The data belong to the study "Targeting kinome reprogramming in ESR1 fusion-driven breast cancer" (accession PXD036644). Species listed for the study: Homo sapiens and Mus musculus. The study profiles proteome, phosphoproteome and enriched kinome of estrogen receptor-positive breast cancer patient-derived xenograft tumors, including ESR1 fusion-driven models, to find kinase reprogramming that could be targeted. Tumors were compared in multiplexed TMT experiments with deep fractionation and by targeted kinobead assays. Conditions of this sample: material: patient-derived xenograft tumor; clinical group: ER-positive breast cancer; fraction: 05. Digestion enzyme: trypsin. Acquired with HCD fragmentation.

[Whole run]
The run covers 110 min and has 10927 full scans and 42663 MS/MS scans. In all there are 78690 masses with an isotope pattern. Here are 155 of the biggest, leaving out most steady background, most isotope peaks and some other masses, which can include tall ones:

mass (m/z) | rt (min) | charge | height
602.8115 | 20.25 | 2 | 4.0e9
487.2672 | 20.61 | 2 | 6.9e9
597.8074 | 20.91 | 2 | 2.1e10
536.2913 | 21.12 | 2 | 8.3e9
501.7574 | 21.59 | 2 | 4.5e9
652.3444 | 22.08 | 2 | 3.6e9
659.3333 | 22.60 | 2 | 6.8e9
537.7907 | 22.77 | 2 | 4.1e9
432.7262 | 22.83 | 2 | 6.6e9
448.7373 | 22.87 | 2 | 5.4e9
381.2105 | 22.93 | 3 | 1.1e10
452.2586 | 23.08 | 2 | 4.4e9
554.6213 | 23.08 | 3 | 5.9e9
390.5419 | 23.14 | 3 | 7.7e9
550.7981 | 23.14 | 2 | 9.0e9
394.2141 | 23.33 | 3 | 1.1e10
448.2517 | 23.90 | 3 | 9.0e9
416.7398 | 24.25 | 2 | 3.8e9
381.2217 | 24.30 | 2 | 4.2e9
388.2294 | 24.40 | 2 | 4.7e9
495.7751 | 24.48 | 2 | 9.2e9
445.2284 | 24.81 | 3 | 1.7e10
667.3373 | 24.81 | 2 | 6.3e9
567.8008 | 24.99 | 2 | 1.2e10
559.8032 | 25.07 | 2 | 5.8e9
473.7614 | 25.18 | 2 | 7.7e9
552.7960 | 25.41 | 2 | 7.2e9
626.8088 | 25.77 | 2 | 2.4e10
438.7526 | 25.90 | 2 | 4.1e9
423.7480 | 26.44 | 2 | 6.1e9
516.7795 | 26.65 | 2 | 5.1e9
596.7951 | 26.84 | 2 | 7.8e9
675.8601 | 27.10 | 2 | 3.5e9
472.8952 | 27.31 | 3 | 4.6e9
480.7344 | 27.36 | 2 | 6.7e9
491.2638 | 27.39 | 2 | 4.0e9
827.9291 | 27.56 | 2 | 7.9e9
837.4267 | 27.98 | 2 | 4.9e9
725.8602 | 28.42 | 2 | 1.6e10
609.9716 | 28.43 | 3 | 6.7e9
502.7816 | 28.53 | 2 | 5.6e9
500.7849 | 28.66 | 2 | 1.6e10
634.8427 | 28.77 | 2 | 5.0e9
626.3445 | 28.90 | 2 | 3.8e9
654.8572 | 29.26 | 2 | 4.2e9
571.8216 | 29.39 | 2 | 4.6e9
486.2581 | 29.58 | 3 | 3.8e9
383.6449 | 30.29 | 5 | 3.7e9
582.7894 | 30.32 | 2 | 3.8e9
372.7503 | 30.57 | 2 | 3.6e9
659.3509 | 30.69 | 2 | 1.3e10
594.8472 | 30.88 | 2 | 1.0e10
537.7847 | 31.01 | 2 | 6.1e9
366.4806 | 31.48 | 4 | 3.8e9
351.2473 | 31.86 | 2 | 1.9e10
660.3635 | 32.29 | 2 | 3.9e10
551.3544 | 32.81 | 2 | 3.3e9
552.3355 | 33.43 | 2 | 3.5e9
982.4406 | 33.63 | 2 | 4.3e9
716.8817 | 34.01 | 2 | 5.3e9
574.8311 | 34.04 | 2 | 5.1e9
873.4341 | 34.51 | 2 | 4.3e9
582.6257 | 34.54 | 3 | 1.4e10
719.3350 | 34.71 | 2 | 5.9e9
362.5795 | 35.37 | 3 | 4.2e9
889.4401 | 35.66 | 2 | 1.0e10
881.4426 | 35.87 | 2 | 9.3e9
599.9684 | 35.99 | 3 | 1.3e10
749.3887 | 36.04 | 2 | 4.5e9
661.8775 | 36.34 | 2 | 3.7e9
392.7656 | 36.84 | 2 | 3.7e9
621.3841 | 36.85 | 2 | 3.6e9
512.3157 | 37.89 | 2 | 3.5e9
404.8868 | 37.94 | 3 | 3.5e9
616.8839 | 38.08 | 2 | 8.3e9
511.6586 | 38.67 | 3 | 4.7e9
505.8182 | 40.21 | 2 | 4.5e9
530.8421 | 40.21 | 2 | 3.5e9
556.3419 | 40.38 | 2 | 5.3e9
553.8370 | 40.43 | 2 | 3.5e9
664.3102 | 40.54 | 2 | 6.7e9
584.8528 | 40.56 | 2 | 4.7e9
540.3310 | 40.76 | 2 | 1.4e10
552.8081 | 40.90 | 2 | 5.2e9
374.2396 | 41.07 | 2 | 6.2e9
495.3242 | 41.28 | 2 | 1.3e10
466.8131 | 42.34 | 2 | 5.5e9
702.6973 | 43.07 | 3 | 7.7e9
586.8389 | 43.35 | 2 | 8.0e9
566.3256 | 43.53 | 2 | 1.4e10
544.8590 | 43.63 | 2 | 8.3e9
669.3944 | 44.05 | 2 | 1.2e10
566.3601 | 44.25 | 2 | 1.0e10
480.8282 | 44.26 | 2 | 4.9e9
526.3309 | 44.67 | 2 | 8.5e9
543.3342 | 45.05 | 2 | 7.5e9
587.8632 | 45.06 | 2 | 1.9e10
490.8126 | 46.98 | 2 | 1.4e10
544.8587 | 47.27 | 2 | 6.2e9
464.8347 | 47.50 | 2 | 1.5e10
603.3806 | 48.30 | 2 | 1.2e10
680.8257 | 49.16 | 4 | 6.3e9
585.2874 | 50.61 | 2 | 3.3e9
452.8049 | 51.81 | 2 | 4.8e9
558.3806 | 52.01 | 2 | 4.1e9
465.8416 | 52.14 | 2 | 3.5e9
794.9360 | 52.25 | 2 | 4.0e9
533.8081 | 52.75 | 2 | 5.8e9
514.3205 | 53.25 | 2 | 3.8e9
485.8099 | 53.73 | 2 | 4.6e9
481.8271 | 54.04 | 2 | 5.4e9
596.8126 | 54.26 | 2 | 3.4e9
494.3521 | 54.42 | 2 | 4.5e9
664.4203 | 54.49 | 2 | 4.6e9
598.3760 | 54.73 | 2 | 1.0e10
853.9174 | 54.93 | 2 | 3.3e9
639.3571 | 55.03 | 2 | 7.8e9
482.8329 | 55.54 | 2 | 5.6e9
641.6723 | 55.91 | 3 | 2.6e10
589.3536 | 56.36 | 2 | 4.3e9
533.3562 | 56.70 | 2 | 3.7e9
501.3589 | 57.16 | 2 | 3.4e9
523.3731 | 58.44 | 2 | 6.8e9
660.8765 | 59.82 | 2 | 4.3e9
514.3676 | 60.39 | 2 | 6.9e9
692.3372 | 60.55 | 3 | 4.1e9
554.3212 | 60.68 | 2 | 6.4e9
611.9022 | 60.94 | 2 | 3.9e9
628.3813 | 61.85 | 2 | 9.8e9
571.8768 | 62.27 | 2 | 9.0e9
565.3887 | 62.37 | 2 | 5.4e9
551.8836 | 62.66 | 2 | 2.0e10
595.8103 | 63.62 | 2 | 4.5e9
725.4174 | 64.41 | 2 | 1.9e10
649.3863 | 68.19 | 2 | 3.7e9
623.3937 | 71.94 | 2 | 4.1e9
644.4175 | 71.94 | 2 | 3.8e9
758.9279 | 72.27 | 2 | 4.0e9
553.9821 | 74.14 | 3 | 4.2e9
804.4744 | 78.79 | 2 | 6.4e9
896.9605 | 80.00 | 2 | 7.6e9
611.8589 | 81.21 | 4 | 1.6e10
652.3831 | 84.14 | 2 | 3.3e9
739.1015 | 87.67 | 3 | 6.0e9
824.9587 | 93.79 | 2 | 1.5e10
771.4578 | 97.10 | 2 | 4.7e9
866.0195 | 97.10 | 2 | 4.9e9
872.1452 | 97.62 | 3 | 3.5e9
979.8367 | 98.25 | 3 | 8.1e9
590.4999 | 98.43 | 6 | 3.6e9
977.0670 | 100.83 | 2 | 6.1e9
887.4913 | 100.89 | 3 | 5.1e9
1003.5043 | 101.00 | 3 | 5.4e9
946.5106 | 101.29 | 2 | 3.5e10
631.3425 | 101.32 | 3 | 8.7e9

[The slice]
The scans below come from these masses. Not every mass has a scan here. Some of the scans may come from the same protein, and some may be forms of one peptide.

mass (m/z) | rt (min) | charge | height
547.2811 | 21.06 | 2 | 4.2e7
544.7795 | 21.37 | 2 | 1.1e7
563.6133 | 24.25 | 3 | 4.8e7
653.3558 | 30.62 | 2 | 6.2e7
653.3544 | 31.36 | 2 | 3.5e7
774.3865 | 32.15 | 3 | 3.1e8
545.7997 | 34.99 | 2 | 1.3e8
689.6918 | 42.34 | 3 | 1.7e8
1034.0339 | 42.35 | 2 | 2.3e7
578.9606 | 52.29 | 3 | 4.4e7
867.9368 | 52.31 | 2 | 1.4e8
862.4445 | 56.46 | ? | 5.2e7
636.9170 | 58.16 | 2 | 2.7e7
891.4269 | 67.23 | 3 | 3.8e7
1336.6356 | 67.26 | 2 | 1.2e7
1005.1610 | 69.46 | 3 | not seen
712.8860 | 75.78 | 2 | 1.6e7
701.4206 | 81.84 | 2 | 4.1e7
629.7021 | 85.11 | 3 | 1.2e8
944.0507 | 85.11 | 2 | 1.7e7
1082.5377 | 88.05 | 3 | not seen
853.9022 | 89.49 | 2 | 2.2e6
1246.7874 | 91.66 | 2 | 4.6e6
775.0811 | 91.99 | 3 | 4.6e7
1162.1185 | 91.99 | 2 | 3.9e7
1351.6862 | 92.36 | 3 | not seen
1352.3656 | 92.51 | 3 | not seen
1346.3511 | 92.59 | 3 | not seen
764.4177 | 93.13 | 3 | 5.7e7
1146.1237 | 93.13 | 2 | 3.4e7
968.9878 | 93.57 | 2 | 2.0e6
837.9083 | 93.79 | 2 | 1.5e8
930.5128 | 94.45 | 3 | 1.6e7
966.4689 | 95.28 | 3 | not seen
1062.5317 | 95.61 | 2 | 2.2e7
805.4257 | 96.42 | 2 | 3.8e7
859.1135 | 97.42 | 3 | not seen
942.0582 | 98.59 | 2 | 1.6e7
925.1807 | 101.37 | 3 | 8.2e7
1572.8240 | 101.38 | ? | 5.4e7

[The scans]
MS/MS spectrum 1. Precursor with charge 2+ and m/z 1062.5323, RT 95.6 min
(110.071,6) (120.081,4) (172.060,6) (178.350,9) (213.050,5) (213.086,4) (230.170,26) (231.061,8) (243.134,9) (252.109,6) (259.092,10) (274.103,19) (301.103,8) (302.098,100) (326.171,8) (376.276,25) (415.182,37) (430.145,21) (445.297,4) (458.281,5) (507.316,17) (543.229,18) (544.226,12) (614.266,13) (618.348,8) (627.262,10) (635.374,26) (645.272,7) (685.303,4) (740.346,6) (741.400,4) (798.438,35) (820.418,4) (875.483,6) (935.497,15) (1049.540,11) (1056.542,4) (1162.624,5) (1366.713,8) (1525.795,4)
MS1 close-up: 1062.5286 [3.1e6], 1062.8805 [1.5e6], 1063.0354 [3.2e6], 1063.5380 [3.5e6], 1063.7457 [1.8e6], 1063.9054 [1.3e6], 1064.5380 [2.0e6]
Peak identities: none made
ID: none found

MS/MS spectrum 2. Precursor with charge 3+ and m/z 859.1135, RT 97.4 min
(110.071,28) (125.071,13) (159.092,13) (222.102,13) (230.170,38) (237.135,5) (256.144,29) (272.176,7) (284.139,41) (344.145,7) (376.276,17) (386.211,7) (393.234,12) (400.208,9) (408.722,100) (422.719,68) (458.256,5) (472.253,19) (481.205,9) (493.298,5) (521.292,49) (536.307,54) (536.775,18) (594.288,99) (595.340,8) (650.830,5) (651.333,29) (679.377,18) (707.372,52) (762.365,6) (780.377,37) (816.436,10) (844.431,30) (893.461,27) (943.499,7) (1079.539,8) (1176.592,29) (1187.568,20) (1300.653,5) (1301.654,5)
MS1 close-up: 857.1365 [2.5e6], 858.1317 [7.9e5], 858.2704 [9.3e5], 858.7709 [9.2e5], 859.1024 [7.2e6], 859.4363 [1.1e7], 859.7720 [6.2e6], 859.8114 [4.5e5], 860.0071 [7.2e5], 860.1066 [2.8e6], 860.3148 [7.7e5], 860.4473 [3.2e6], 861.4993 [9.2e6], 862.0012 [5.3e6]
Peak identities: 110.07: imm(H); 159.09: imm(W); 230.17: cleaved tag; 237.14: internal HV; 256.14: internal PW-CO; 284.14: internal PW; 344.15: internal VED; 376.28: y1; 393.23: b1; 422.72: b4^2; 472.25: b5^2; 481.21: internal HVED; 493.30: a2; 521.29: b2; 536.31: y2; 536.78: b6^2; 594.29: b7^2; 650.83: b8^2; 651.33: y3; 679.38: a3; 707.37: b3; 762.37: y4-H2O; 780.38: y4; 816.44: a4; 844.43: b4; 893.46: y5; 943.50: b5; 1079.54: y6; 1176.59: y7; 1187.57: b7; 1300.65: b8; 1301.65: b8 13C
ID: [TMT6plex]-YQWHVEDLVPWIEDC[Carbamidomethyl]K[TMT6plex]
Assignment confidence: probable
Other contenders: none
From: Microtubule-actin cross-linking factor 1, isoforms 1/2/3/4/5 (MACF1, Q9UPN3)

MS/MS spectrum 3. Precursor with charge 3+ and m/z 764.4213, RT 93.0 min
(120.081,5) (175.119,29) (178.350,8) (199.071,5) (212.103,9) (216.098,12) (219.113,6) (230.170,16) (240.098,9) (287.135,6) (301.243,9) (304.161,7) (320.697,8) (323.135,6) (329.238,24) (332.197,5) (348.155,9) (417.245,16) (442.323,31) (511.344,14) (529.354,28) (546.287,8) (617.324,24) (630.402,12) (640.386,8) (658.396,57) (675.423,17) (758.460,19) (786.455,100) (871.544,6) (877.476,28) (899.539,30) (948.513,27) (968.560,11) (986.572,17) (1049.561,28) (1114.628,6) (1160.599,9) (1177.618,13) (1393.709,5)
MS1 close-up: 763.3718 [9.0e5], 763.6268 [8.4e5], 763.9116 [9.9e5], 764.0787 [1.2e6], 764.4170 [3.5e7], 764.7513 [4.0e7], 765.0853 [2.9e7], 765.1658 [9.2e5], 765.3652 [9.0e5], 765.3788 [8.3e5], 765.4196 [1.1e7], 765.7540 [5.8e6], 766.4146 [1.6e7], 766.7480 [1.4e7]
Peak identities: 120.08: imm(F); 175.12: y1; 216.10: internal SQ; 219.11: internal FA; 230.17: cleaved tag; 287.14: y2-NH3; 301.24: a1; 304.16: y2; 329.24: b1; 332.20: internal ALF; 348.16: internal FAE; 417.25: y3; 442.32: b2; 511.34: b3-H2O; 529.35: b3; 546.29: y4; 617.32: y5; 630.40: a4; 640.39: b4-H2O; 658.40: b4; 758.46: a5; 786.46: b5; 871.54: a6; 877.48: y7; 899.54: b6; 948.51: y8; 968.56: b7-H2O; 986.57: b7; 1049.56: y9; 1114.63: b8; 1160.60: y10-NH3; 1177.62: y10
ID: [TMT6plex]-VLSEQLSQQTALFAEIER
Assignment confidence: confident
Other contenders: none
From: Microtubule-actin cross-linking factor 1, isoforms 1/2/3/4/5 (MACF1, Q9UPN3)

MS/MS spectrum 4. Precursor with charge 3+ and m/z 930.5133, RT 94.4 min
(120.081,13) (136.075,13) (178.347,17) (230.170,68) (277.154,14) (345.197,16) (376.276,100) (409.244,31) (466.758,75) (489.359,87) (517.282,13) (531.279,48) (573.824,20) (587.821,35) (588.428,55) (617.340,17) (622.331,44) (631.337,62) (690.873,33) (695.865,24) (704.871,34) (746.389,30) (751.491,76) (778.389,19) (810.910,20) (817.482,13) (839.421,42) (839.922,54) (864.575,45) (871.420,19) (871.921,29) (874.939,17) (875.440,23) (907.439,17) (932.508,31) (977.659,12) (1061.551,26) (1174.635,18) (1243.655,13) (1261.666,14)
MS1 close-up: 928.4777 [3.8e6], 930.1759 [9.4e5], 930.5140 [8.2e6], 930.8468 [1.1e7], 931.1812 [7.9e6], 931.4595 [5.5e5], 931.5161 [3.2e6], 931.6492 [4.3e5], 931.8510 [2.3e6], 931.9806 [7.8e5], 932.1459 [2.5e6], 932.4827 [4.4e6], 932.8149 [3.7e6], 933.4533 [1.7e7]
Peak identities: 120.08: imm(F); 136.08: imm(Y); 230.17: cleaved tag; 277.15: internal IY; 345.20: b1; 376.28: y1; 409.24: b3^2; 466.76: b4^2; 489.36: y2; 531.28: b5^2; 587.82: b6^2; 588.43: y3; 622.33: b7-H2O^2; 631.34: b7^2; 695.87: b8-H2O^2; 704.87: b8^2; 751.49: y4; 778.39: b9^2; 817.48: b3; 864.58: y5; 871.42: b11^2; 871.92: b11^2 13C; 932.51: b4; 977.66: y6; 1061.55: b5; 1174.64: b6; 1243.66: b7-H2O; 1261.67: b7
ID: [TMT6plex]-DK[TMT6plex]DDELSFM[Oxidation]EGAIIYVIK[TMT6plex]
Assignment confidence: confident
Other contenders: none
From: Isoform 3 of Abl interactor 1 (ABI1, Q8IZP0-3) (or a close relative)

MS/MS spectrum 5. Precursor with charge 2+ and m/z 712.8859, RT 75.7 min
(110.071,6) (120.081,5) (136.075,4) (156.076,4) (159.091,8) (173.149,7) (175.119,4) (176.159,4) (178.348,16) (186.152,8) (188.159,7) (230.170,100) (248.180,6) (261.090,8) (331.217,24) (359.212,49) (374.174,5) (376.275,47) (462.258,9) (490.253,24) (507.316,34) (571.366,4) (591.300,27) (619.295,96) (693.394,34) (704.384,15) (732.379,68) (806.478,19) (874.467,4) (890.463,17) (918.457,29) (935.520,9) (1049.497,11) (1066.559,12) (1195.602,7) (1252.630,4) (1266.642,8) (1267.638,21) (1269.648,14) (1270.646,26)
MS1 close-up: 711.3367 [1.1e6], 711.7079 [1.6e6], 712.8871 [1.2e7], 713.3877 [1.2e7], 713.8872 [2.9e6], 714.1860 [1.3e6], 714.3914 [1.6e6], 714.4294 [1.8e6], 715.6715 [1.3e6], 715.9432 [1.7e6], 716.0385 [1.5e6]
Peak identities: 159.09: imm(W); 230.17: cleaved tag; 261.09: internal ME; 331.22: a1; 359.21: b1; 374.17: internal MEL; 376.28: y1; 462.26: a2; 490.25: b2; 507.32: y2; 591.30: a3; 619.30: b3; 693.39: y3; 704.38: a4; 732.38: b4; 806.48: y4; 890.46: a5; 918.46: b5; 935.52: y5; 1049.50: b6; 1066.56: y6
ID: [TMT6plex]-EMELWMK[TMT6plex]
Assignment confidence: confident
Other contenders: none
From: Pleckstrin homology domain-containing family A member 5 (PLEKHA5, Q9HAU0)

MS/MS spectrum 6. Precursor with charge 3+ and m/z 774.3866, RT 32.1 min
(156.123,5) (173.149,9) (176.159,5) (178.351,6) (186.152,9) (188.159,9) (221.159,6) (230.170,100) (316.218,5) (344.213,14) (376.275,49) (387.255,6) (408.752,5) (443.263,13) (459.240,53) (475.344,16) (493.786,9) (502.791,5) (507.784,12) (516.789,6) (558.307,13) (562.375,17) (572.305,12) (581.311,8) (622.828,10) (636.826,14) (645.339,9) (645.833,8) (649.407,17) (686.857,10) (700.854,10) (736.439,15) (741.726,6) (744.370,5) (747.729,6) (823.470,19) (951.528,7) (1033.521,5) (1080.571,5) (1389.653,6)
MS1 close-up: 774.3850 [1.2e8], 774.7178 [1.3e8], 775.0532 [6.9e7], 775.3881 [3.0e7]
Peak identities: none made
ID: unidentified

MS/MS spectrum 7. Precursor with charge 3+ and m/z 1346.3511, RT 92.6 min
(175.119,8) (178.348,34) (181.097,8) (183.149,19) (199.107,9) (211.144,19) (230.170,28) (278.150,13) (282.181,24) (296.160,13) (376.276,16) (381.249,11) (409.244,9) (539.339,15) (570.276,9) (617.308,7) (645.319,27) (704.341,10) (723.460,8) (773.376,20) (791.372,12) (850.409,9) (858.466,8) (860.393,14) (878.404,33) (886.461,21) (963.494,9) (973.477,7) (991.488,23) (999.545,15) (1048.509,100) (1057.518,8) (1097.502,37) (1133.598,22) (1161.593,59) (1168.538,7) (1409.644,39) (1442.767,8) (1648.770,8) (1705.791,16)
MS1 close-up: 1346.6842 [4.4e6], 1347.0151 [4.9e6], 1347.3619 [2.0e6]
Peak identities: 175.12: y1; 181.10: internal PT-H2O; 183.15: internal IP-CO; 199.11: internal PT; 211.14: internal IP; 230.17: cleaved tag; 278.15: internal PTP-H2O; 282.18: internal PIA; 296.16: internal PTP; 381.25: internal IGIP; 409.24: internal PPTI; 617.31: b4; 704.34: b5; 791.37: b6; 850.41: a7; 860.39: b7-H2O; 878.40: b7; 963.49: a8; 973.48: b8-H2O; 991.49: b8; 1048.51: b9; 1057.52: y22^2; 1097.50: y10; 1133.60: a10; 1161.59: b10; 1168.54: y11; 1409.64: y14; 1442.77: b13; 1648.77: y17; 1705.79: y18
ID: [TMT6plex]-ENSGSSSIGIPIAVPTPSPPTIGPAAPGSAPGSQYGTMTR
Assignment confidence: probable
Other contenders: none
From: Isoform 3 of Abl interactor 1 (ABI1, Q8IZP0-3)

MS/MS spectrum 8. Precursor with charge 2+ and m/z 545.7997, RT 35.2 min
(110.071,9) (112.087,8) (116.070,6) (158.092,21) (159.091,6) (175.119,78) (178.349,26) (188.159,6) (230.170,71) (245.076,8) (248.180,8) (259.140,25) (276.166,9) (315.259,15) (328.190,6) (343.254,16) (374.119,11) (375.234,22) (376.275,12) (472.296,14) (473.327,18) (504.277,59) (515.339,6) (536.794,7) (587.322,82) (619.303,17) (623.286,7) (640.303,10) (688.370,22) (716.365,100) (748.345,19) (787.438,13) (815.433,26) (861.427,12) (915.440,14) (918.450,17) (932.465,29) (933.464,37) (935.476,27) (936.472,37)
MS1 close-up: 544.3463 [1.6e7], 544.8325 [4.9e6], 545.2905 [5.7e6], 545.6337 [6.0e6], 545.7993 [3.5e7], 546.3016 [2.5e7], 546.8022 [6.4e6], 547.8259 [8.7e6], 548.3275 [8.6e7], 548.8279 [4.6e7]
Peak identities: 112.09: imm(R-NH3); 158.09: y1-NH3; 175.12: y1; 230.17: cleaved tag; 245.08: internal ED; 259.14: y2-NH3; 276.17: y2; 315.26: a1; 343.25: b1; 374.12: internal EDE; 375.23: y3; 472.30: b2; 504.28: y4; 536.79: precursor-H2O^2; 587.32: b3; 619.30: y5; 688.37: a4; 716.37: b4; 748.35: y6; 787.44: a5; 815.43: b5
ID: [TMT6plex]-IEDEVTR
Assignment confidence: probable
Other contenders: [TMT6plex]-LEDEVTR (unlikely)
These differ only by I and L, which have the same mass.
From: Microtubule-actin cross-linking factor 1, isoforms 1/2/3/4/5 (MACF1, Q9UPN3) (or a close relative)

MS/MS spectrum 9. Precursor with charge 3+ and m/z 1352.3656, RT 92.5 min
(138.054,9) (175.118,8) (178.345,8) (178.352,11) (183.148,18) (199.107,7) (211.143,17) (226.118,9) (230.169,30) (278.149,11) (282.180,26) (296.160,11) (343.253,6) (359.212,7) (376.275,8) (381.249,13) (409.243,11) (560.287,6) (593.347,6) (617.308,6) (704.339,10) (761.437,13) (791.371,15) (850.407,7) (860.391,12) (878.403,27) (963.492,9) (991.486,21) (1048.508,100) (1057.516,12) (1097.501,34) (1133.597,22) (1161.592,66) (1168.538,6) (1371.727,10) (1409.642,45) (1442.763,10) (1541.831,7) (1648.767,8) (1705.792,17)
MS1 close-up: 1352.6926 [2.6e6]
Peak identities: 175.12: y1; 183.15: internal IP-CO; 199.11: internal TP; 211.14: internal IP; 226.12: internal GPA; 230.17: cleaved tag; 278.15: internal PPT-H2O; 282.18: internal PIA; 296.16: internal PPT; 359.21: b1; 381.25: internal IGIP; 409.24: internal PPTI; 560.29: b3; 617.31: b4; 704.34: b5; 791.37: b6; 850.41: a7; 860.39: b7-H2O; 878.40: b7; 963.49: a8; 991.49: b8; 1048.51: b9; 1057.52: y22^2; 1097.50: y10; 1133.60: a10; 1161.59: b10; 1168.54: y11; 1371.73: b12; 1409.64: y14; 1442.76: b13; 1541.83: b14; 1648.77: y17; 1705.79: y18
ID: [TMT6plex]-ENSGSSSIGIPIAVP[Oxidation]TPSPPTIGPAAPGSAPGSQYGTMTR selected as M+2
Assignment confidence: possible
Other contenders: [TMT6plex]-ENSGSSSIGIPIAVPTP[Oxidation]SPPTIGPAAPGSAPGSQYGTMTR selected as M+2 (possible)
The peaks do not settle the modification site.
From: Isoform 3 of Abl interactor 1 (ABI1, Q8IZP0-3), if the peptide is right

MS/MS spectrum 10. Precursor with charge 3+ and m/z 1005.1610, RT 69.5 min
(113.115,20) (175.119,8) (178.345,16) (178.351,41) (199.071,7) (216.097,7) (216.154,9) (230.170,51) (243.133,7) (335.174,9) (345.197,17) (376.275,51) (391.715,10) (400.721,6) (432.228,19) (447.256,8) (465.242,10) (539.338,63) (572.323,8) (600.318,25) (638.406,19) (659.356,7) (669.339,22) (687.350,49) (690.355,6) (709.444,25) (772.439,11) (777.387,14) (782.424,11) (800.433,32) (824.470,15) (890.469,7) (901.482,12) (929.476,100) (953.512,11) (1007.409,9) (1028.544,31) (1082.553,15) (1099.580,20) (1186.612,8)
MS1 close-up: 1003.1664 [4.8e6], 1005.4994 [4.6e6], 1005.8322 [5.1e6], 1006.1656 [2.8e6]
Peak identities: 216.10: internal SQ; 230.17: cleaved tag; 243.13: internal LE; 345.20: b1; 376.28: y1; 432.23: b2; 539.34: y2; 572.32: a4; 600.32: b4; 638.41: y3; 659.36: a5; 669.34: b5-H2O; 687.35: b5; 709.44: y4; 772.44: a6; 782.42: b6-H2O; 800.43: b6; 824.47: y5; 901.48: a7; 929.48: b7; 953.51: y6; 1028.54: b8; 1082.55: y7; 1099.58: b9; 1186.61: b10
ID: [TMT6plex]-DSPASLEVASSQSSENLEEDAVYK[TMT6plex]
Assignment confidence: confident
Other contenders: none
From: Caspase-4 (CASP4, P49662)

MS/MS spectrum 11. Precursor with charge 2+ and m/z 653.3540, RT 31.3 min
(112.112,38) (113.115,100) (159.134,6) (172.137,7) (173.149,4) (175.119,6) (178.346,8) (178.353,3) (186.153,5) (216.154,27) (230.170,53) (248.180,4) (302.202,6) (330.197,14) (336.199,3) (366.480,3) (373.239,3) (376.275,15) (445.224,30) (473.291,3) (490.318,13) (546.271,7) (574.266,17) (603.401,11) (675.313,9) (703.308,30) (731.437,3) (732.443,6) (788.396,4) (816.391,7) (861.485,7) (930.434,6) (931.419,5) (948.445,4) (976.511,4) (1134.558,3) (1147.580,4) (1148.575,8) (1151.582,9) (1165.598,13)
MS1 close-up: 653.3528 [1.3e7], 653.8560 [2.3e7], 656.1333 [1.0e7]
Peak identities: 230.17: cleaved tag; 376.28: y1; 473.29: y2-NH3; 490.32: y2; 603.40: y3; 675.31: a4; 703.31: b4; 788.40: a5; 816.39: b5; 930.43: b6
ID: [TMT6plex]-DNEDINK[TMT6plex]
Assignment confidence: unlikely
Other contenders: none

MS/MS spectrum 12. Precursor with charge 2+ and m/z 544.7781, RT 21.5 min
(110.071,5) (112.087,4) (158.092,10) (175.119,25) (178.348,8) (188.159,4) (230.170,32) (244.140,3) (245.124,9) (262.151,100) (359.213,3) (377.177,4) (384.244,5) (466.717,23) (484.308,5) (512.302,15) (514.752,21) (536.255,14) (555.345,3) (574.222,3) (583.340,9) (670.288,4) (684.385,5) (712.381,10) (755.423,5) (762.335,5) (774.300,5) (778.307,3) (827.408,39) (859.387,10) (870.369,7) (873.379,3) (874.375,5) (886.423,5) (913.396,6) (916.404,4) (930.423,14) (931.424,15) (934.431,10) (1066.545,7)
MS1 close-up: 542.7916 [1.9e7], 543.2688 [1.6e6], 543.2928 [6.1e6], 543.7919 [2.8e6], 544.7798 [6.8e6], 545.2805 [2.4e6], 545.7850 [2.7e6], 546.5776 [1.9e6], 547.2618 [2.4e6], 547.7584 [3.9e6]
Peak identities: 112.09: imm(R-NH3); 158.09: y1-NH3; 175.12: y1; 230.17: cleaved tag; 244.14: y2-H2O; 245.12: y2-NH3; 262.15: y2; 377.18: y3; 384.24: b2; 484.31: a3; 512.30: b3; 555.35: a4; 583.34: b4; 684.39: a5; 712.38: b5; 762.34: y7; 827.41: b6
ID: [TMT6plex]-PGQAEDSR
Assignment confidence: confident
Other contenders: none
From: Microtubule-actin cross-linking factor 1, isoforms 1/2/3/4/5 (MACF1, Q9UPN3)

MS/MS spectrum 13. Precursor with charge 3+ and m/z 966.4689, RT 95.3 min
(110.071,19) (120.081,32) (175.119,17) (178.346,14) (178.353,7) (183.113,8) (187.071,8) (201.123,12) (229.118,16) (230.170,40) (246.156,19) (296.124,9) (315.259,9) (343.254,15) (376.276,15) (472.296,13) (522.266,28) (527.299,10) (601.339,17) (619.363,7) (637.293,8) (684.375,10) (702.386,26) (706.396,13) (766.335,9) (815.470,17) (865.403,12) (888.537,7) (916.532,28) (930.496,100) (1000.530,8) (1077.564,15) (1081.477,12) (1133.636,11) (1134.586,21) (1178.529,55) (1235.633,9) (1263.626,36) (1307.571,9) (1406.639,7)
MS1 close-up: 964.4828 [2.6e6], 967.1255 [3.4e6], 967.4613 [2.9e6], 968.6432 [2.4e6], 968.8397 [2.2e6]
Peak identities: 120.08: imm(F); 175.12: y1; 187.07: internal GE; 201.12: internal LD-CO; 229.12: internal LD; 230.17: cleaved tag; 246.16: y2; 315.26: a1; 343.25: b1; 472.30: b2; 522.27: y4; 601.34: b3; 637.29: y5; 684.38: b4-H2O; 702.39: b4; 766.34: y6; 815.47: b5; 865.40: y7; 930.50: b6; 1077.56: b7; 1081.48: y9; 1134.59: b8; 1178.53: y10; 1235.63: a9; 1263.63: b9; 1307.57: y11; 1406.64: y12
ID: [TMT6plex]-LEETLDFGEVEVEPSEVEDFEAR
Assignment confidence: probable
Other contenders: none
From: E3 ubiquitin-protein ligase AMFR (AMFR, Q9UKV5)

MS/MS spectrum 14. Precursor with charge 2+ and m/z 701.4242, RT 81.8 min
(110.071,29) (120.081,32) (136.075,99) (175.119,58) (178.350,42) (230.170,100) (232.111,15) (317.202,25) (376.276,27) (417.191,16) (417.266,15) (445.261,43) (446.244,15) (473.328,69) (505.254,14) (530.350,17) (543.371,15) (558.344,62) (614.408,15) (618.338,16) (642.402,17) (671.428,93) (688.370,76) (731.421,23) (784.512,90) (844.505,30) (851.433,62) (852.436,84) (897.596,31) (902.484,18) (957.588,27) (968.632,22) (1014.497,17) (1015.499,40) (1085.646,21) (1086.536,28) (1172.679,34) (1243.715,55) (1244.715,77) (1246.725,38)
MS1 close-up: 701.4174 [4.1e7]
Peak identities: 175.12: y1; 230.17: cleaved tag; 317.20: b1; 417.19: y3-NH3; 417.27: a2; 445.26: b2; 505.25: y4; 530.35: a3; 558.34: b3; 618.34: y5; 671.43: b4; 731.42: y6; 784.51: b5; 844.51: y7; 897.60: b6; 957.59: y8; 968.63: b7; 1085.65: y9
ID: [TMT6plex]-SQLLLLAC[Carbamidomethyl]VR
Assignment confidence: confident
Other contenders: none
From: Endoplasmic reticulum aminopeptidase 1 (Erap1, Q9EQH2, Mus musculus)

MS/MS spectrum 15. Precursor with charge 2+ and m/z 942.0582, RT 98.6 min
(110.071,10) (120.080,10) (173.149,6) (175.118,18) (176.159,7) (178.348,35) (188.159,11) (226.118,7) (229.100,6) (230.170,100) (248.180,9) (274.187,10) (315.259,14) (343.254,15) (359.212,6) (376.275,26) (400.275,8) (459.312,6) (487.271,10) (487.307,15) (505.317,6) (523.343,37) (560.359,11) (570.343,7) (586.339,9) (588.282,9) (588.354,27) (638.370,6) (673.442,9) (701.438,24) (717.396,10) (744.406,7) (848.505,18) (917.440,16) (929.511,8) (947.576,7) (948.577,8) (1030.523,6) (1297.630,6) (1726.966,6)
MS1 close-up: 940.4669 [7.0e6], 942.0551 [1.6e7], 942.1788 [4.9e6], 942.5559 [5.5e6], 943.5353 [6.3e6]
Peak identities: 120.08: imm(F); 230.17: cleaved tag; 315.26: a1; 343.25: b1; 376.28: y1; 400.28: b2; 459.31: a3; 487.31: b3; 523.34: y2; 560.36: a4; 570.34: b4-H2O; 588.35: b4; 638.37: y3; 673.44: a5; 701.44: b5; 848.51: b6; 947.58: b7
ID: [TMT6plex]-LGSTIFVANLDFK[TMT6plex]
Assignment confidence: confident
Other contenders: none
From: Myelin expression factor 2 (MYEF2, Q9P2K5)

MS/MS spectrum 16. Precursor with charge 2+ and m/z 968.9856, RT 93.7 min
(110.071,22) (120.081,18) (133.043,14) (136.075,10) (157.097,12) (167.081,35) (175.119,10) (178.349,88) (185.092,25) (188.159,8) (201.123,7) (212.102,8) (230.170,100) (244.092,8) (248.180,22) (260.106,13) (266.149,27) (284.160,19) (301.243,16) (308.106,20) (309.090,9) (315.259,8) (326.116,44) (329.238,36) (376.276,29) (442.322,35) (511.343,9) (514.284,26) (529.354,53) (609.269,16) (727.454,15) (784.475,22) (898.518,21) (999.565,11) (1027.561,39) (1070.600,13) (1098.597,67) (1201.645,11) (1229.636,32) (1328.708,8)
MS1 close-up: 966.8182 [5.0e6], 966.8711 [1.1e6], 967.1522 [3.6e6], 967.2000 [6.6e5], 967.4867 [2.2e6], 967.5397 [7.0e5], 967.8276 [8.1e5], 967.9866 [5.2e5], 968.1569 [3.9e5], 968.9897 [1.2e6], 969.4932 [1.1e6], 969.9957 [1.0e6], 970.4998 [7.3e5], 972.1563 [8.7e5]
Peak identities: 120.08: imm(F); 133.04: imm(C(cam)); 157.10: internal SP-CO; 167.08: internal SP-H2O; 185.09: internal SP; 201.12: internal IS; 230.17: cleaved tag; 244.09: internal NE; 260.11: internal VC[Carbamidomethyl]; 266.15: internal VPS-H2O; 284.16: internal VPS; 301.24: a1; 308.11: y2-H2O; 326.12: y2; 329.24: b1; 442.32: b2; 511.34: b3-H2O; 529.35: b3; 609.27: y5; 727.45: b5; 784.48: b6; 898.52: b7; 999.57: a8; 1027.56: b8; 1070.60: a9; 1098.60: b9; 1201.65: a10; 1229.64: b10; 1328.71: b11
ID: [TMT6plex]-VISPTGNEAMVPSVC[Carbamidomethyl]F
Assignment confidence: confident
Other contenders: none
From: Microtubule-actin cross-linking factor 1, isoforms 1/2/3/4/5 (MACF1, Q9UPN3) (or a close relative)

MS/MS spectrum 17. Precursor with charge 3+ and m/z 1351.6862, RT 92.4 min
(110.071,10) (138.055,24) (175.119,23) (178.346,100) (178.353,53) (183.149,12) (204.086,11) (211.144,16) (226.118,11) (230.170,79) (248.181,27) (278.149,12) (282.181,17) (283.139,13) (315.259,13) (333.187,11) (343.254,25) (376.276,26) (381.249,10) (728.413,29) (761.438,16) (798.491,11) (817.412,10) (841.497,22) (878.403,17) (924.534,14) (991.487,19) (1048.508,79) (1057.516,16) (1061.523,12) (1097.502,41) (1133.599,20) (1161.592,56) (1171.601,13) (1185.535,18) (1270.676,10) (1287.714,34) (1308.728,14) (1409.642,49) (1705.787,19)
Peak identities: 175.12: y1; 226.12: internal GPA; 230.17: cleaved tag; 283.14: y5^2; 381.25: internal IAVP; 878.40: b7; 991.49: b8; 1048.51: b9; 1057.52: y22^2; 1097.50: y10; 1133.60: a10; 1161.59: b10; 1409.64: y14; 1705.79: y18
ID: [TMT6plex]-ENSGSSSIGIP[Oxidation]IAVPTPSPPTIGPAAPGSAPGSQYGTMTR
Assignment confidence: unlikely
Other contenders: [TMT6plex]-ENSGSSSIGIPIAVP[Oxidation]TPSPPTIGPAAPGSAPGSQYGTMTR (unlikely); [TMT6plex]-ENSGSSSIGIPIAVPTP[Oxidation]SPPTIGPAAPGSAPGSQYGTMTR (unlikely)
The peaks do not settle the modification site.
From: Isoform 3 of Abl interactor 1 (ABI1, Q8IZP0-3)

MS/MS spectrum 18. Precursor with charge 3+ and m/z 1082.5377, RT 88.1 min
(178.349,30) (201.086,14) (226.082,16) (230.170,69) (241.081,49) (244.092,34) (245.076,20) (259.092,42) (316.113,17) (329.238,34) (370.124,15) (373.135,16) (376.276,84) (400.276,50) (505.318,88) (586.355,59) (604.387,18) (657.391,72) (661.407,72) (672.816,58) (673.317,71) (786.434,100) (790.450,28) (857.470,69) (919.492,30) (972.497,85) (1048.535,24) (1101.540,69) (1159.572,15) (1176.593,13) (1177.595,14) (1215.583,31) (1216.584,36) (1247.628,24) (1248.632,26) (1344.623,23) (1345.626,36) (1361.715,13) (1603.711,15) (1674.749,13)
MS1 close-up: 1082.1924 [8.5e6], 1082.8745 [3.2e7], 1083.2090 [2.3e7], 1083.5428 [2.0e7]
Peak identities: 201.09: internal AE; 226.08: internal EN-H2O; 230.17: cleaved tag; 241.08: internal EE-H2O; 244.09: internal EN; 245.08: internal DE; 259.09: internal EE; 316.11: internal EAD; 329.24: b1; 373.14: internal ENE; 376.28: y1; 400.28: b2; 505.32: y2; 586.36: b3; 604.39: y3; 657.39: b4; 661.41: y4; 786.43: b5; 790.45: y5; 857.47: b6; 919.49: y6; 972.50: b7; 1048.54: y7; 1101.54: b8; 1159.57: y8-NH3; 1176.59: y8; 1177.60: y8 13C; 1215.58: b9; 1216.58: b9 13C; 1247.63: y9; 1248.63: y9 13C; 1344.62: b10; 1345.63: b10 13C
ID: [TMT6plex]-VAWAEADENEEEAVILAQEEEGVEK[TMT6plex]
Assignment confidence: confident
Other contenders: none
From: DDRGK domain-containing protein 1 (DDRGK1, Q96HY6)

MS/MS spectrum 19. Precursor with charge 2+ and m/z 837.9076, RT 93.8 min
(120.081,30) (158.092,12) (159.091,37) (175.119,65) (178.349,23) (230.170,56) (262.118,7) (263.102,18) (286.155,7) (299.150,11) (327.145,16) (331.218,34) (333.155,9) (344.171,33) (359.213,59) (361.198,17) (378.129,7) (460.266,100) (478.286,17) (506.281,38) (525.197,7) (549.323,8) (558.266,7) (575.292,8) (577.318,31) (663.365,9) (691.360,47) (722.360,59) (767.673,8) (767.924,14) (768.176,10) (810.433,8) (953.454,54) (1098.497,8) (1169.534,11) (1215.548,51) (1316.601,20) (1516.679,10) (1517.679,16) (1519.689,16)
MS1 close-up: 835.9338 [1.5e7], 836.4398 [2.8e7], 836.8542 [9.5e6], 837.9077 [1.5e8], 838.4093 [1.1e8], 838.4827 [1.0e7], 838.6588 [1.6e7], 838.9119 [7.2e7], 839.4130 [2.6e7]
Peak identities: 120.08: imm(F); 158.09: y1-NH3; 159.09: imm(W); 175.12: y1; 230.17: cleaved tag; 262.12: internal NF; 263.10: internal FD; 286.16: internal VW; 331.22: a1; 333.16: internal FAN; 344.17: y2-NH3; 359.21: b1; 361.20: y2; 378.13: internal DFD; 460.27: y3; 478.29: a2; 506.28: b2; 525.20: internal FDFD; 549.32: a3; 558.27: y4-NH3; 575.29: y4; 577.32: b3; 663.37: a4; 691.36: b4; 722.36: y5; 953.45: b6; 1098.50: y8; 1169.53: y9; 1215.55: b8; 1316.60: y10
ID: [TMT6plex]-EFANFDFDVWR
Assignment confidence: confident
Other contenders: none
From: Microtubule-actin cross-linking factor 1, isoforms 1/2/3/4/5 (MACF1, Q9UPN3)

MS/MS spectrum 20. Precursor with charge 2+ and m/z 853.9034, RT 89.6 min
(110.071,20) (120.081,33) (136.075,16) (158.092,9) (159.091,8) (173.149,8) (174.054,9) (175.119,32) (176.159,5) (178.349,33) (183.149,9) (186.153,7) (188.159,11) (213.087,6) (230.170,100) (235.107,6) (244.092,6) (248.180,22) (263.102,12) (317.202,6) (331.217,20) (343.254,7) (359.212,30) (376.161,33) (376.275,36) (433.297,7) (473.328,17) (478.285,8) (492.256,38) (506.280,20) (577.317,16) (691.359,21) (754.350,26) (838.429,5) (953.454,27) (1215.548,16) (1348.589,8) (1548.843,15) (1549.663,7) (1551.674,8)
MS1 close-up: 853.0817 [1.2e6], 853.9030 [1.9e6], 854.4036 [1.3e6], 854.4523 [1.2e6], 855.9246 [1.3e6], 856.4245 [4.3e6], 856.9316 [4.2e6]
Compared with scan 19, this peptide measures about 31.99 Da heavier. The peaks in common include that scan's b1, b2, b3, b4, b6, b8 and y1. Moved by the same mass: that scan's y3 to 492.26, y5 to 754.35, y10 to 1348.59.
Peak identities: 120.08: imm(F); 158.09: y1-NH3; 159.09: imm(W); 175.12: y1; 230.17: cleaved tag; 235.11: internal FD-CO; 263.10: internal FD; 331.22: a1; 359.21: b1; 376.16: y2-NH3; 478.29: a2; 492.26: y3; 506.28: b2; 577.32: b3; 691.36: b4; 754.35: y5; 838.43: b5; 953.45: b6; 1215.55: b8; 1348.59: y10
ID: [TMT6plex]-EFANFDFDVW[Dioxidation]R
Assignment confidence: probable
Other contenders: none
From: Microtubule-actin cross-linking factor 1, isoforms 1/2/3/4/5 (MACF1, Q9UPN3)

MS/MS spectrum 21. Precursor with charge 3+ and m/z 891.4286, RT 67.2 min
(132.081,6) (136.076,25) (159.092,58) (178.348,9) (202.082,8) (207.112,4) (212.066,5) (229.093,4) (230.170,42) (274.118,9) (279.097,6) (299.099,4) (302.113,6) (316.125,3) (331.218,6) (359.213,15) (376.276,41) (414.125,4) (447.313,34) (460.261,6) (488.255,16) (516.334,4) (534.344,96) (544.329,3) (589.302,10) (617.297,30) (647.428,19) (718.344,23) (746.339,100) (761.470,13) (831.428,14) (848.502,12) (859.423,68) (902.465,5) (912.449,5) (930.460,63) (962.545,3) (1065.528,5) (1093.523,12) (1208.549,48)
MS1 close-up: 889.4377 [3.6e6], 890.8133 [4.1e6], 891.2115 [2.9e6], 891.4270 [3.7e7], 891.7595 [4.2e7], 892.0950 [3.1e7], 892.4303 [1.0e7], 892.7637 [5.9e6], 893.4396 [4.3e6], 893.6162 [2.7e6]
Peak identities: 136.08: imm(Y); 159.09: imm(W); 202.08: internal NS; 229.09: internal NN; 230.17: cleaved tag; 274.12: internal WS; 279.10: internal YD; 302.11: internal DW; 316.13: internal NNS; 331.22: a1; 359.21: b1; 376.28: y1; 447.31: y2; 460.26: a2; 488.26: b2; 516.33: y3-H2O; 534.34: y3; 589.30: a3; 617.30: b3; 647.43: y4; 718.34: a4; 746.34: b4; 761.47: y5; 831.43: a5; 848.50: y6; 859.42: b5; 902.47: a6; 912.45: b6-H2O; 930.46: b6; 962.55: y7; 1065.53: a7; 1093.52: b7; 1208.55: b8
ID: [TMT6plex]-EEEELAYDWSDNNSNISAK[TMT6plex]
Assignment confidence: confident
Other contenders: none
From: Microtubule-actin cross-linking factor 1, isoforms 1/2/3/4/5 (MACF1, Q9UPN3)

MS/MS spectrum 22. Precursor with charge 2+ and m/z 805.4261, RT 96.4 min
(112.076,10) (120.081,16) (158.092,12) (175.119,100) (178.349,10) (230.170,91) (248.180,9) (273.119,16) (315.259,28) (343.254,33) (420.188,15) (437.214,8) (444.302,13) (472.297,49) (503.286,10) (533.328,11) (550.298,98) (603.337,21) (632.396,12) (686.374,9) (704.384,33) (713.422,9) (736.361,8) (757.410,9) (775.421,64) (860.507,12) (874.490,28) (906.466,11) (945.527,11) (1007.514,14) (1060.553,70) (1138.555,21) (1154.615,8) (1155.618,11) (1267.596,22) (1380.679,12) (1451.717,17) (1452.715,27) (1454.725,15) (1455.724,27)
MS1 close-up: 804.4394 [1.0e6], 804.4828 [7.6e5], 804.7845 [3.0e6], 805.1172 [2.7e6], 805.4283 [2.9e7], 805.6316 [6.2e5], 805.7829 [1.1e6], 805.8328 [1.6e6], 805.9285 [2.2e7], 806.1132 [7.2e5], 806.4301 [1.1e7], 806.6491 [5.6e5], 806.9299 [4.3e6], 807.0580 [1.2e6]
Peak identities: 120.08: imm(F); 158.09: y1-NH3; 175.12: y1; 230.17: cleaved tag; 273.12: y2-NH3; 315.26: a1; 343.25: b1; 420.19: y3-NH3; 437.21: y3; 444.30: a2; 472.30: b2; 550.30: y4; 603.34: b3; 686.37: b4-H2O; 704.38: b4; 736.36: y6; 757.41: b5-H2O; 775.42: b5; 874.49: b6; 906.47: y8; 945.53: b7; 1007.51: y9; 1060.55: b8; 1138.56: y10; 1155.62: b9-H2O; 1267.60: y11
ID: [TMT6plex]-LEMTAVADIFDR
Assignment confidence: confident
Other contenders: none
From: Microtubule-actin cross-linking factor 1, isoforms 1/2/3/4/5 (MACF1, Q9UPN3)

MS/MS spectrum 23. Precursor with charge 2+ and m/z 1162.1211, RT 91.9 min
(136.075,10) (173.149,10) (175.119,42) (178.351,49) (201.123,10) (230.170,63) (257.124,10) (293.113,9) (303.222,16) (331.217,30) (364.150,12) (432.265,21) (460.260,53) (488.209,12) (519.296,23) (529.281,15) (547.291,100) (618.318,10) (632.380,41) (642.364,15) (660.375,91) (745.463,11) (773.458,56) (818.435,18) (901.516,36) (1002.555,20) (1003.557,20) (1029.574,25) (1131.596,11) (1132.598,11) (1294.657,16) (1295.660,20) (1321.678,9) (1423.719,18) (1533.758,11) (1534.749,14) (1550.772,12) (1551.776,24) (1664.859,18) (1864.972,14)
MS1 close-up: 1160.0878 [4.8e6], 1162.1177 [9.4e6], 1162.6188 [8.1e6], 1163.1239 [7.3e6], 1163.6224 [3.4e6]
Peak identities: 136.08: imm(Y); 175.12: y1; 201.12: internal SL; 230.17: cleaved tag; 257.12: internal QQ; 293.11: internal YE; 303.22: a1; 331.22: b1; 364.15: internal YEA; 432.27: a2; 460.26: b2; 488.21: y4-NH3; 519.30: a3; 529.28: b3-H2O; 547.29: b3; 618.32: y5; 632.38: a4; 642.36: b4-H2O; 660.38: b4; 745.46: a5; 773.46: b5; 818.44: y7; 901.52: b6; 1002.56: y9; 1003.56: y9 13C; 1029.57: b7; 1131.60: y10; 1132.60: y10 13C; 1294.66: y11; 1295.66: y11 13C; 1321.68: b9; 1533.76: y13-NH3; 1534.75: y13-NH3 13C; 1550.77: y13
ID: [TMT6plex]-TESLIQQYEAISLLNSER
Assignment confidence: confident
Other contenders: none
From: Microtubule-actin cross-linking factor 1, isoforms 1/2/3/4/5 (MACF1, Q9UPN3)

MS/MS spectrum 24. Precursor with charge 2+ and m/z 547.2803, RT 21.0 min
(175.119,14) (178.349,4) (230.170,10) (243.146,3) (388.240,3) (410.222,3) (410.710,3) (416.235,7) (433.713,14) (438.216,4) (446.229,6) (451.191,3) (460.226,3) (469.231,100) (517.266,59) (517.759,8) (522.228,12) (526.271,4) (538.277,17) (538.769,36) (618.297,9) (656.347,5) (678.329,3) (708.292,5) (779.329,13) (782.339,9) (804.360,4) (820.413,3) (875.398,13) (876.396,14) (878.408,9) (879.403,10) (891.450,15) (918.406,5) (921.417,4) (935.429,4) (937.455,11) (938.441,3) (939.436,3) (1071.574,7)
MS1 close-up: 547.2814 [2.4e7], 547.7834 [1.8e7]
Peak identities: none made
ID: unidentified

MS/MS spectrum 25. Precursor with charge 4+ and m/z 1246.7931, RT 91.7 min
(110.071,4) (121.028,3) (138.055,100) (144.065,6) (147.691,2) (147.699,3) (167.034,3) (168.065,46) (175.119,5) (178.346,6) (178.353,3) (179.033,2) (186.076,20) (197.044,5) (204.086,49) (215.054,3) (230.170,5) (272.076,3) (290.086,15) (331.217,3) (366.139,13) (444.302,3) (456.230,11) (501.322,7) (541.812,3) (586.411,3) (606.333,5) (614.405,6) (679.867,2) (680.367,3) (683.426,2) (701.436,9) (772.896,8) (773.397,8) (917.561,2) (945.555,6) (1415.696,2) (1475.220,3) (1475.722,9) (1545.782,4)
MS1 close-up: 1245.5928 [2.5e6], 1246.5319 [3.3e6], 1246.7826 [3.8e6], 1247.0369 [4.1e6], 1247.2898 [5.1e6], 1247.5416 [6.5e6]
Peak identities: none made
ID: no confident match

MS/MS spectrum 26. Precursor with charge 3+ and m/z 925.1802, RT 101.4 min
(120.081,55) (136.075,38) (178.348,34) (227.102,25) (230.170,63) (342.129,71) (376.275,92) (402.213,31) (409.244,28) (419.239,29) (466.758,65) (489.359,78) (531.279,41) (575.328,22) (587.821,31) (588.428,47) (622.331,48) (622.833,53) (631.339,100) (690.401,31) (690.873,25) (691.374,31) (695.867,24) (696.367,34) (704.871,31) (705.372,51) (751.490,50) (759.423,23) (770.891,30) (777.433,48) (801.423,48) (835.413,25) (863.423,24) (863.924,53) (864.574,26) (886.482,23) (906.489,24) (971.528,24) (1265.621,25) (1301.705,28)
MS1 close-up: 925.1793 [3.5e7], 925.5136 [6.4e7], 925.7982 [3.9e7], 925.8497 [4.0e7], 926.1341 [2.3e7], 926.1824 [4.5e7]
Against scan 4, the neutral mass is about 16.00 Da lighter. Shared peaks include scan 4's b6^2, b7^2, b8^2, y1, y2, y3, y4 and y5. Shifted by that mass, divided by the ion's charge: scan 4's b11^2 to 863.42.
Peak identities: 120.08: imm(F); 136.08: imm(Y); 230.17: cleaved tag; 376.28: y1; 409.24: b3^2; 466.76: b4^2; 489.36: y2; 531.28: b5^2; 587.82: b6^2; 588.43: y3; 622.33: b7-H2O^2; 622.83: b7-H2O^2 13C; 631.34: b7^2; 695.87: b8-H2O^2; 696.37: b8-H2O^2 13C; 704.87: b8^2; 705.37: b8^2 13C; 751.49: y4; 863.42: b11^2; 864.57: y5
ID: [TMT6plex]-DK[TMT6plex]DDELSFMEGAIIYVIK[TMT6plex]
Assignment confidence: confident
Other contenders: none
From: Isoform 3 of Abl interactor 1 (ABI1, Q8IZP0-3) (or a close relative)

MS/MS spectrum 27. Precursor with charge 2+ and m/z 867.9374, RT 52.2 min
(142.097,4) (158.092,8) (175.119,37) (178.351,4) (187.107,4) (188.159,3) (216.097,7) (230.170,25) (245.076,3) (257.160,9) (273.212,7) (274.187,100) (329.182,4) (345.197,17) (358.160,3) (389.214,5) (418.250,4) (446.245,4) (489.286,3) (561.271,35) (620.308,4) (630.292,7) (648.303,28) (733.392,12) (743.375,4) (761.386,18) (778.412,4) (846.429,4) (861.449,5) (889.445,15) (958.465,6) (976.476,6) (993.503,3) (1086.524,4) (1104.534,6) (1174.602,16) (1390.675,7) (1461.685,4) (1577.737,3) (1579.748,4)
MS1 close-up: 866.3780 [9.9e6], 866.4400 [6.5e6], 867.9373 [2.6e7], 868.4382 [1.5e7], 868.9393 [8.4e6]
Peak identities: 158.09: y1-NH3; 175.12: y1; 216.10: internal QS; 230.17: cleaved tag; 245.08: internal ED; 257.16: y2-NH3; 274.19: y2; 329.18: internal SLQ; 345.20: b1; 358.16: internal IED; 389.21: y3; 418.25: a2; 446.25: b2; 561.27: b3; 620.31: a4; 630.29: b4-H2O; 648.30: b4; 733.39: a5; 743.38: b5-H2O; 761.39: b5; 846.43: y7; 861.45: a6; 889.45: b6; 958.47: b7-H2O; 976.48: b7; 1086.52: b8-H2O; 1104.53: b8; 1174.60: y10; 1390.68: y12; 1461.69: b11
ID: [TMT6plex]-DTDSLQSQIEDVR
Assignment confidence: confident
Other contenders: none
From: Microtubule-actin cross-linking factor 1, isoforms 1/2/3/4/5 (MACF1, Q9UPN3)

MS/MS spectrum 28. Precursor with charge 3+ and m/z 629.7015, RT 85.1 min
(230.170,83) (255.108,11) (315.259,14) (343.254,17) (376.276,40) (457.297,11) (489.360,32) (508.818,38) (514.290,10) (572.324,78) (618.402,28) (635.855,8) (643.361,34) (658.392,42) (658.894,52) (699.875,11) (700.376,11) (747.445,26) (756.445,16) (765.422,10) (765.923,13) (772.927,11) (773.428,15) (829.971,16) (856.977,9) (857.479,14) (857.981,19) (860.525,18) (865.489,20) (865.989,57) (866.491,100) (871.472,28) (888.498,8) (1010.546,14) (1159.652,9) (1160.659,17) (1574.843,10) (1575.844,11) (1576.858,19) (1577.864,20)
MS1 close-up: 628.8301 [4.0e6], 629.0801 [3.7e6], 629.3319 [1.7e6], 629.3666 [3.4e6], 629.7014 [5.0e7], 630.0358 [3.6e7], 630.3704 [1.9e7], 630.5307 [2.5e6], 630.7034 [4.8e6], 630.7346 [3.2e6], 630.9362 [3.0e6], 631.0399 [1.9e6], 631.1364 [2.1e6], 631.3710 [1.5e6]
Peak identities: 230.17: cleaved tag; 315.26: a1; 343.25: b1; 376.28: y1; 457.30: b2; 489.36: y2; 508.82: y6^2; 514.29: b7^2; 572.32: b3; 618.40: y3; 643.36: b4; 658.39: y9^2; 658.89: y9^2 13C; 699.88: b10^2; 700.38: b10^2 13C; 747.45: y4; 756.45: b5; 772.93: y11^2; 773.43: y11^2 13C; 860.53: y5; 871.47: b6; 1010.55: b7-NH3
ID: [TMT6plex]-LNDALDRLEELK[TMT6plex]
Assignment confidence: confident
Other contenders: none
From: Microtubule-actin cross-linking factor 1, isoforms 1/2/3/4/5 (MACF1, Q9UPN3)

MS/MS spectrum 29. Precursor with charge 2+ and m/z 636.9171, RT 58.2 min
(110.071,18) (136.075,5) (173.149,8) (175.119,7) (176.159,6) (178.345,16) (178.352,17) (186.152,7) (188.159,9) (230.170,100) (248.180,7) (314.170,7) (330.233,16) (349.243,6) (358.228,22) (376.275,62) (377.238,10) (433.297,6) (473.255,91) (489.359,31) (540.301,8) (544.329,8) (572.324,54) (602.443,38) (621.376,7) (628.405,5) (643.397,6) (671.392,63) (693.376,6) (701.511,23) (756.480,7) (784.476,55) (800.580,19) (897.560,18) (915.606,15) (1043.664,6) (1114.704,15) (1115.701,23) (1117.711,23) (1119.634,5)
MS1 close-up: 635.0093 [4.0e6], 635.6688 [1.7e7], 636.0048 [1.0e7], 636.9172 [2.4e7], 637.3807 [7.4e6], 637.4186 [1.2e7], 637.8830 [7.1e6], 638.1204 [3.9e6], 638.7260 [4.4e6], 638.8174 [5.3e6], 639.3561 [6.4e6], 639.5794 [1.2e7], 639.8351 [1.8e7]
Peak identities: 230.17: cleaved tag; 314.17: internal DVV; 330.23: a1; 358.23: b1; 376.28: y1; 473.26: b2; 489.36: y2; 544.33: a3; 572.32: b3; 602.44: y3; 628.41: precursor-NH3^2; 643.40: a4; 671.39: b4; 701.51: y4; 756.48: a5; 784.48: b5; 800.58: y5; 897.56: b6; 915.61: y6
ID: [TMT6plex]-QDVVLIK[TMT6plex]
Assignment confidence: confident
Other contenders: none
From: Microtubule-actin cross-linking factor 1, isoforms 1/2/3/4/5 (MACF1, Q9UPN3) (or a close relative)

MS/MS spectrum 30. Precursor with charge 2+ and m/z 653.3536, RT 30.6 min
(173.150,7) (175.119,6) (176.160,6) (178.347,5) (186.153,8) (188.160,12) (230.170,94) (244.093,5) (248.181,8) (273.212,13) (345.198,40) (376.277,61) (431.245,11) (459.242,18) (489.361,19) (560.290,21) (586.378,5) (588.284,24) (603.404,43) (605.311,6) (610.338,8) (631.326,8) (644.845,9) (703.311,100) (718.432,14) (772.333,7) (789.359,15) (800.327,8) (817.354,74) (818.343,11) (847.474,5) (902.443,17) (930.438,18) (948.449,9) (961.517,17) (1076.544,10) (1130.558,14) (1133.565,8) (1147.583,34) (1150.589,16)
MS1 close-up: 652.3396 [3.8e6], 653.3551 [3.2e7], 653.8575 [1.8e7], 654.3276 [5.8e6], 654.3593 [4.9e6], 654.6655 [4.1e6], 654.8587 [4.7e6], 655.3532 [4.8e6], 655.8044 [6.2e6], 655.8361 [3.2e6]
Peak identities: 230.17: cleaved tag; 244.09: internal NE; 345.20: b1; 376.28: y1; 431.25: a2; 459.24: b2; 489.36: y2; 560.29: a3; 586.38: y3-NH3; 588.28: b3; 603.40: y3; 644.85: precursor-NH3^2; 703.31: b4; 718.43: y4; 789.36: a5; 800.33: b5-NH3; 817.35: b5; 847.47: y5; 902.44: a6; 930.44: b6; 961.52: y6
ID: [TMT6plex]-DNEDNIK[TMT6plex]
Assignment confidence: confident
Other contenders: none
From: Interferon-activable protein 202 (Ifi202, Q9R002, Mus musculus)

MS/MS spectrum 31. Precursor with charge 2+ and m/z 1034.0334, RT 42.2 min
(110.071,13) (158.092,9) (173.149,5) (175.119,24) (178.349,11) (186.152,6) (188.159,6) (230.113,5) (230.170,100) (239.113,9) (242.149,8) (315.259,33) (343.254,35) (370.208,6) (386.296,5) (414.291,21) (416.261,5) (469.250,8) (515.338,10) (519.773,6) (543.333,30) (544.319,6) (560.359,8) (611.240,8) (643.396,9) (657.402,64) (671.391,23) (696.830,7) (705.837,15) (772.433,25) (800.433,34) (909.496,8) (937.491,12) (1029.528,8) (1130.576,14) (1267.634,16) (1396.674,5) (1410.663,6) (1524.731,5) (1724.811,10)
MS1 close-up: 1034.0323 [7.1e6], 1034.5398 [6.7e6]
Peak identities: 110.07: imm(H); 158.09: y1-NH3; 175.12: y1; 230.11: internal TQ; 230.17: cleaved tag; 239.11: internal HT; 242.15: internal LQ; 315.26: a1; 343.25: b1; 370.21: internal LQQ; 386.30: a2; 414.29: b2; 416.26: y3; 515.34: a3; 519.77: b7^2; 543.33: b3; 544.32: y4; 643.40: a4; 657.40: y5; 671.39: b4; 696.83: b10-H2O^2; 705.84: b10^2; 772.43: y6; 800.43: b5; 909.50: a6; 937.49: b6; 1029.53: y8; 1130.58: y9; 1267.63: y10; 1396.67: y11; 1410.66: b10; 1524.73: y12; 1724.81: y14
ID: [TMT6plex]-IAEQEHTQEDLQQLR
Assignment confidence: confident
Other contenders: none
From: Microtubule-actin cross-linking factor 1, isoforms 1/2/3/4/5 (MACF1, Q9UPN3)

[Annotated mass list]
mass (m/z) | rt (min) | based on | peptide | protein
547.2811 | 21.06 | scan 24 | not assigned | -
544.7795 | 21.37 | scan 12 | [TMT6plex]-PGQAEDSR | MACF1
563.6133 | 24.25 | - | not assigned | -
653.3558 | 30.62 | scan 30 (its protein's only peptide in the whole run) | [TMT6plex]-DNEDNIK[TMT6plex] | Ifi202 (rests on one peptide)
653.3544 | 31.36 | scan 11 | [TMT6plex]-DNEDINK[TMT6plex] (only a guess) | -
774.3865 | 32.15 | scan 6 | not assigned | -
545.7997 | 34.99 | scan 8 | [TMT6plex]-IEDEVTR | MACF1 (or a close relative)
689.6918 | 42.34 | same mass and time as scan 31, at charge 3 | [TMT6plex]-IAEQEHTQEDLQQLR | MACF1
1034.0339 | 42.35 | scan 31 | [TMT6plex]-IAEQEHTQEDLQQLR | MACF1
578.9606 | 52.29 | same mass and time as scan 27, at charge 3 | [TMT6plex]-DTDSLQSQIEDVR | MACF1
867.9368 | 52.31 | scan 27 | [TMT6plex]-DTDSLQSQIEDVR | MACF1
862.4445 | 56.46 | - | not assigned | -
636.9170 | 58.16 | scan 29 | [TMT6plex]-QDVVLIK[TMT6plex] | MACF1 (or a close relative)
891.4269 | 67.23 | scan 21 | [TMT6plex]-EEEELAYDWSDNNSNISAK[TMT6plex] | MACF1
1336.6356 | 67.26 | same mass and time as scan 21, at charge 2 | [TMT6plex]-EEEELAYDWSDNNSNISAK[TMT6plex] | MACF1
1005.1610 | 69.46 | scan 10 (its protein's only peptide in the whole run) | [TMT6plex]-DSPASLEVASSQSSENLEEDAVYK[TMT6plex] | CASP4 (rests on one peptide)
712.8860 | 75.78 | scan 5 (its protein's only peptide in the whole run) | [TMT6plex]-EMELWMK[TMT6plex] | PLEKHA5 (rests on one peptide)
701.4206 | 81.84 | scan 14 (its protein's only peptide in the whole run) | [TMT6plex]-SQLLLLAC[Carbamidomethyl]VR | Erap1 (rests on one peptide)
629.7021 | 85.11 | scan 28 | [TMT6plex]-LNDALDRLEELK[TMT6plex] | MACF1
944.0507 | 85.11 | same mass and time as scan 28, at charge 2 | [TMT6plex]-LNDALDRLEELK[TMT6plex] | MACF1
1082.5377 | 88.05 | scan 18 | [TMT6plex]-VAWAEADENEEEAVILAQEEEGVEK[TMT6plex] | DDRGK1
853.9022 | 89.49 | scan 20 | [TMT6plex]-EFANFDFDVW[Dioxidation]R | MACF1
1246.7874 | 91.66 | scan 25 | not assigned | -
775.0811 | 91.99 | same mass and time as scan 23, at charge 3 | [TMT6plex]-TESLIQQYEAISLLNSER | MACF1
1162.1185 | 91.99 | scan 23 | [TMT6plex]-TESLIQQYEAISLLNSER | MACF1
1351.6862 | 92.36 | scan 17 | [TMT6plex]-ENSGSSSIGIP[Oxidation]IAVPTPSPPTIGPAAPGSAPGSQYGTMTR (site uncertain) | ABI1
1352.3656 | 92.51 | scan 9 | [TMT6plex]-ENSGSSSIGIPIAVP[Oxidation]TPSPPTIGPAAPGSAPGSQYGTMTR selected as M+2 (only a guess) | ABI1, if the peptide is right
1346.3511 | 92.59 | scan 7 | [TMT6plex]-ENSGSSSIGIPIAVPTPSPPTIGPAAPGSAPGSQYGTMTR | ABI1
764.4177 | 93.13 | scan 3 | [TMT6plex]-VLSEQLSQQTALFAEIER | MACF1
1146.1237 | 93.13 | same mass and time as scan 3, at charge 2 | [TMT6plex]-VLSEQLSQQTALFAEIER | MACF1
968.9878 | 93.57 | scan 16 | [TMT6plex]-VISPTGNEAMVPSVC[Carbamidomethyl]F | MACF1 (or a close relative)
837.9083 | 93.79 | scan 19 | [TMT6plex]-EFANFDFDVWR | MACF1
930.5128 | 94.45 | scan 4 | [TMT6plex]-DK[TMT6plex]DDELSFM[Oxidation]EGAIIYVIK[TMT6plex] | ABI1 (or a close relative)
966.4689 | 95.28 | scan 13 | [TMT6plex]-LEETLDFGEVEVEPSEVEDFEAR | AMFR
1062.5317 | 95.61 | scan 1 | not assigned | -
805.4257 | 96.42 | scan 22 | [TMT6plex]-LEMTAVADIFDR | MACF1
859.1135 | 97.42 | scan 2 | [TMT6plex]-YQWHVEDLVPWIEDC[Carbamidomethyl]K[TMT6plex] | MACF1
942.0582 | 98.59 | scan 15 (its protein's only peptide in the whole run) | [TMT6plex]-LGSTIFVANLDFK[TMT6plex] | MYEF2 (rests on one peptide)
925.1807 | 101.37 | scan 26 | [TMT6plex]-DK[TMT6plex]DDELSFMEGAIIYVIK[TMT6plex] | ABI1 (or a close relative)
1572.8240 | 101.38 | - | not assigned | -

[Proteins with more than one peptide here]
- Scans 2, 3, 8, 12, 16, 19, 20, 21, 22, 23, 27, 28, 29 and 31: 13 peptides of Microtubule-actin cross-linking factor 1, isoforms 1/2/3/4/5 (MACF1, Q9UPN3). These scans cover residues 700-718, 905-920, 1091-1105, 1303-1328, 4913-4928, 5156-5168, 5754-5771, 6516-6522, 7010-7032, 7080-7091 and 7122-7128 of its 7388 residues. 3 of the peptides could also come from a close relative.
- Scans 4, 7, 17 and 26: 2 peptides of Isoform 3 of Abl interactor 1 (ABI1, Q8IZP0-3). These scans cover residues 250-289 and 404-421 of its 452 residues. 1 of the peptides could also come from a close relative. Scan 9 may belong here too.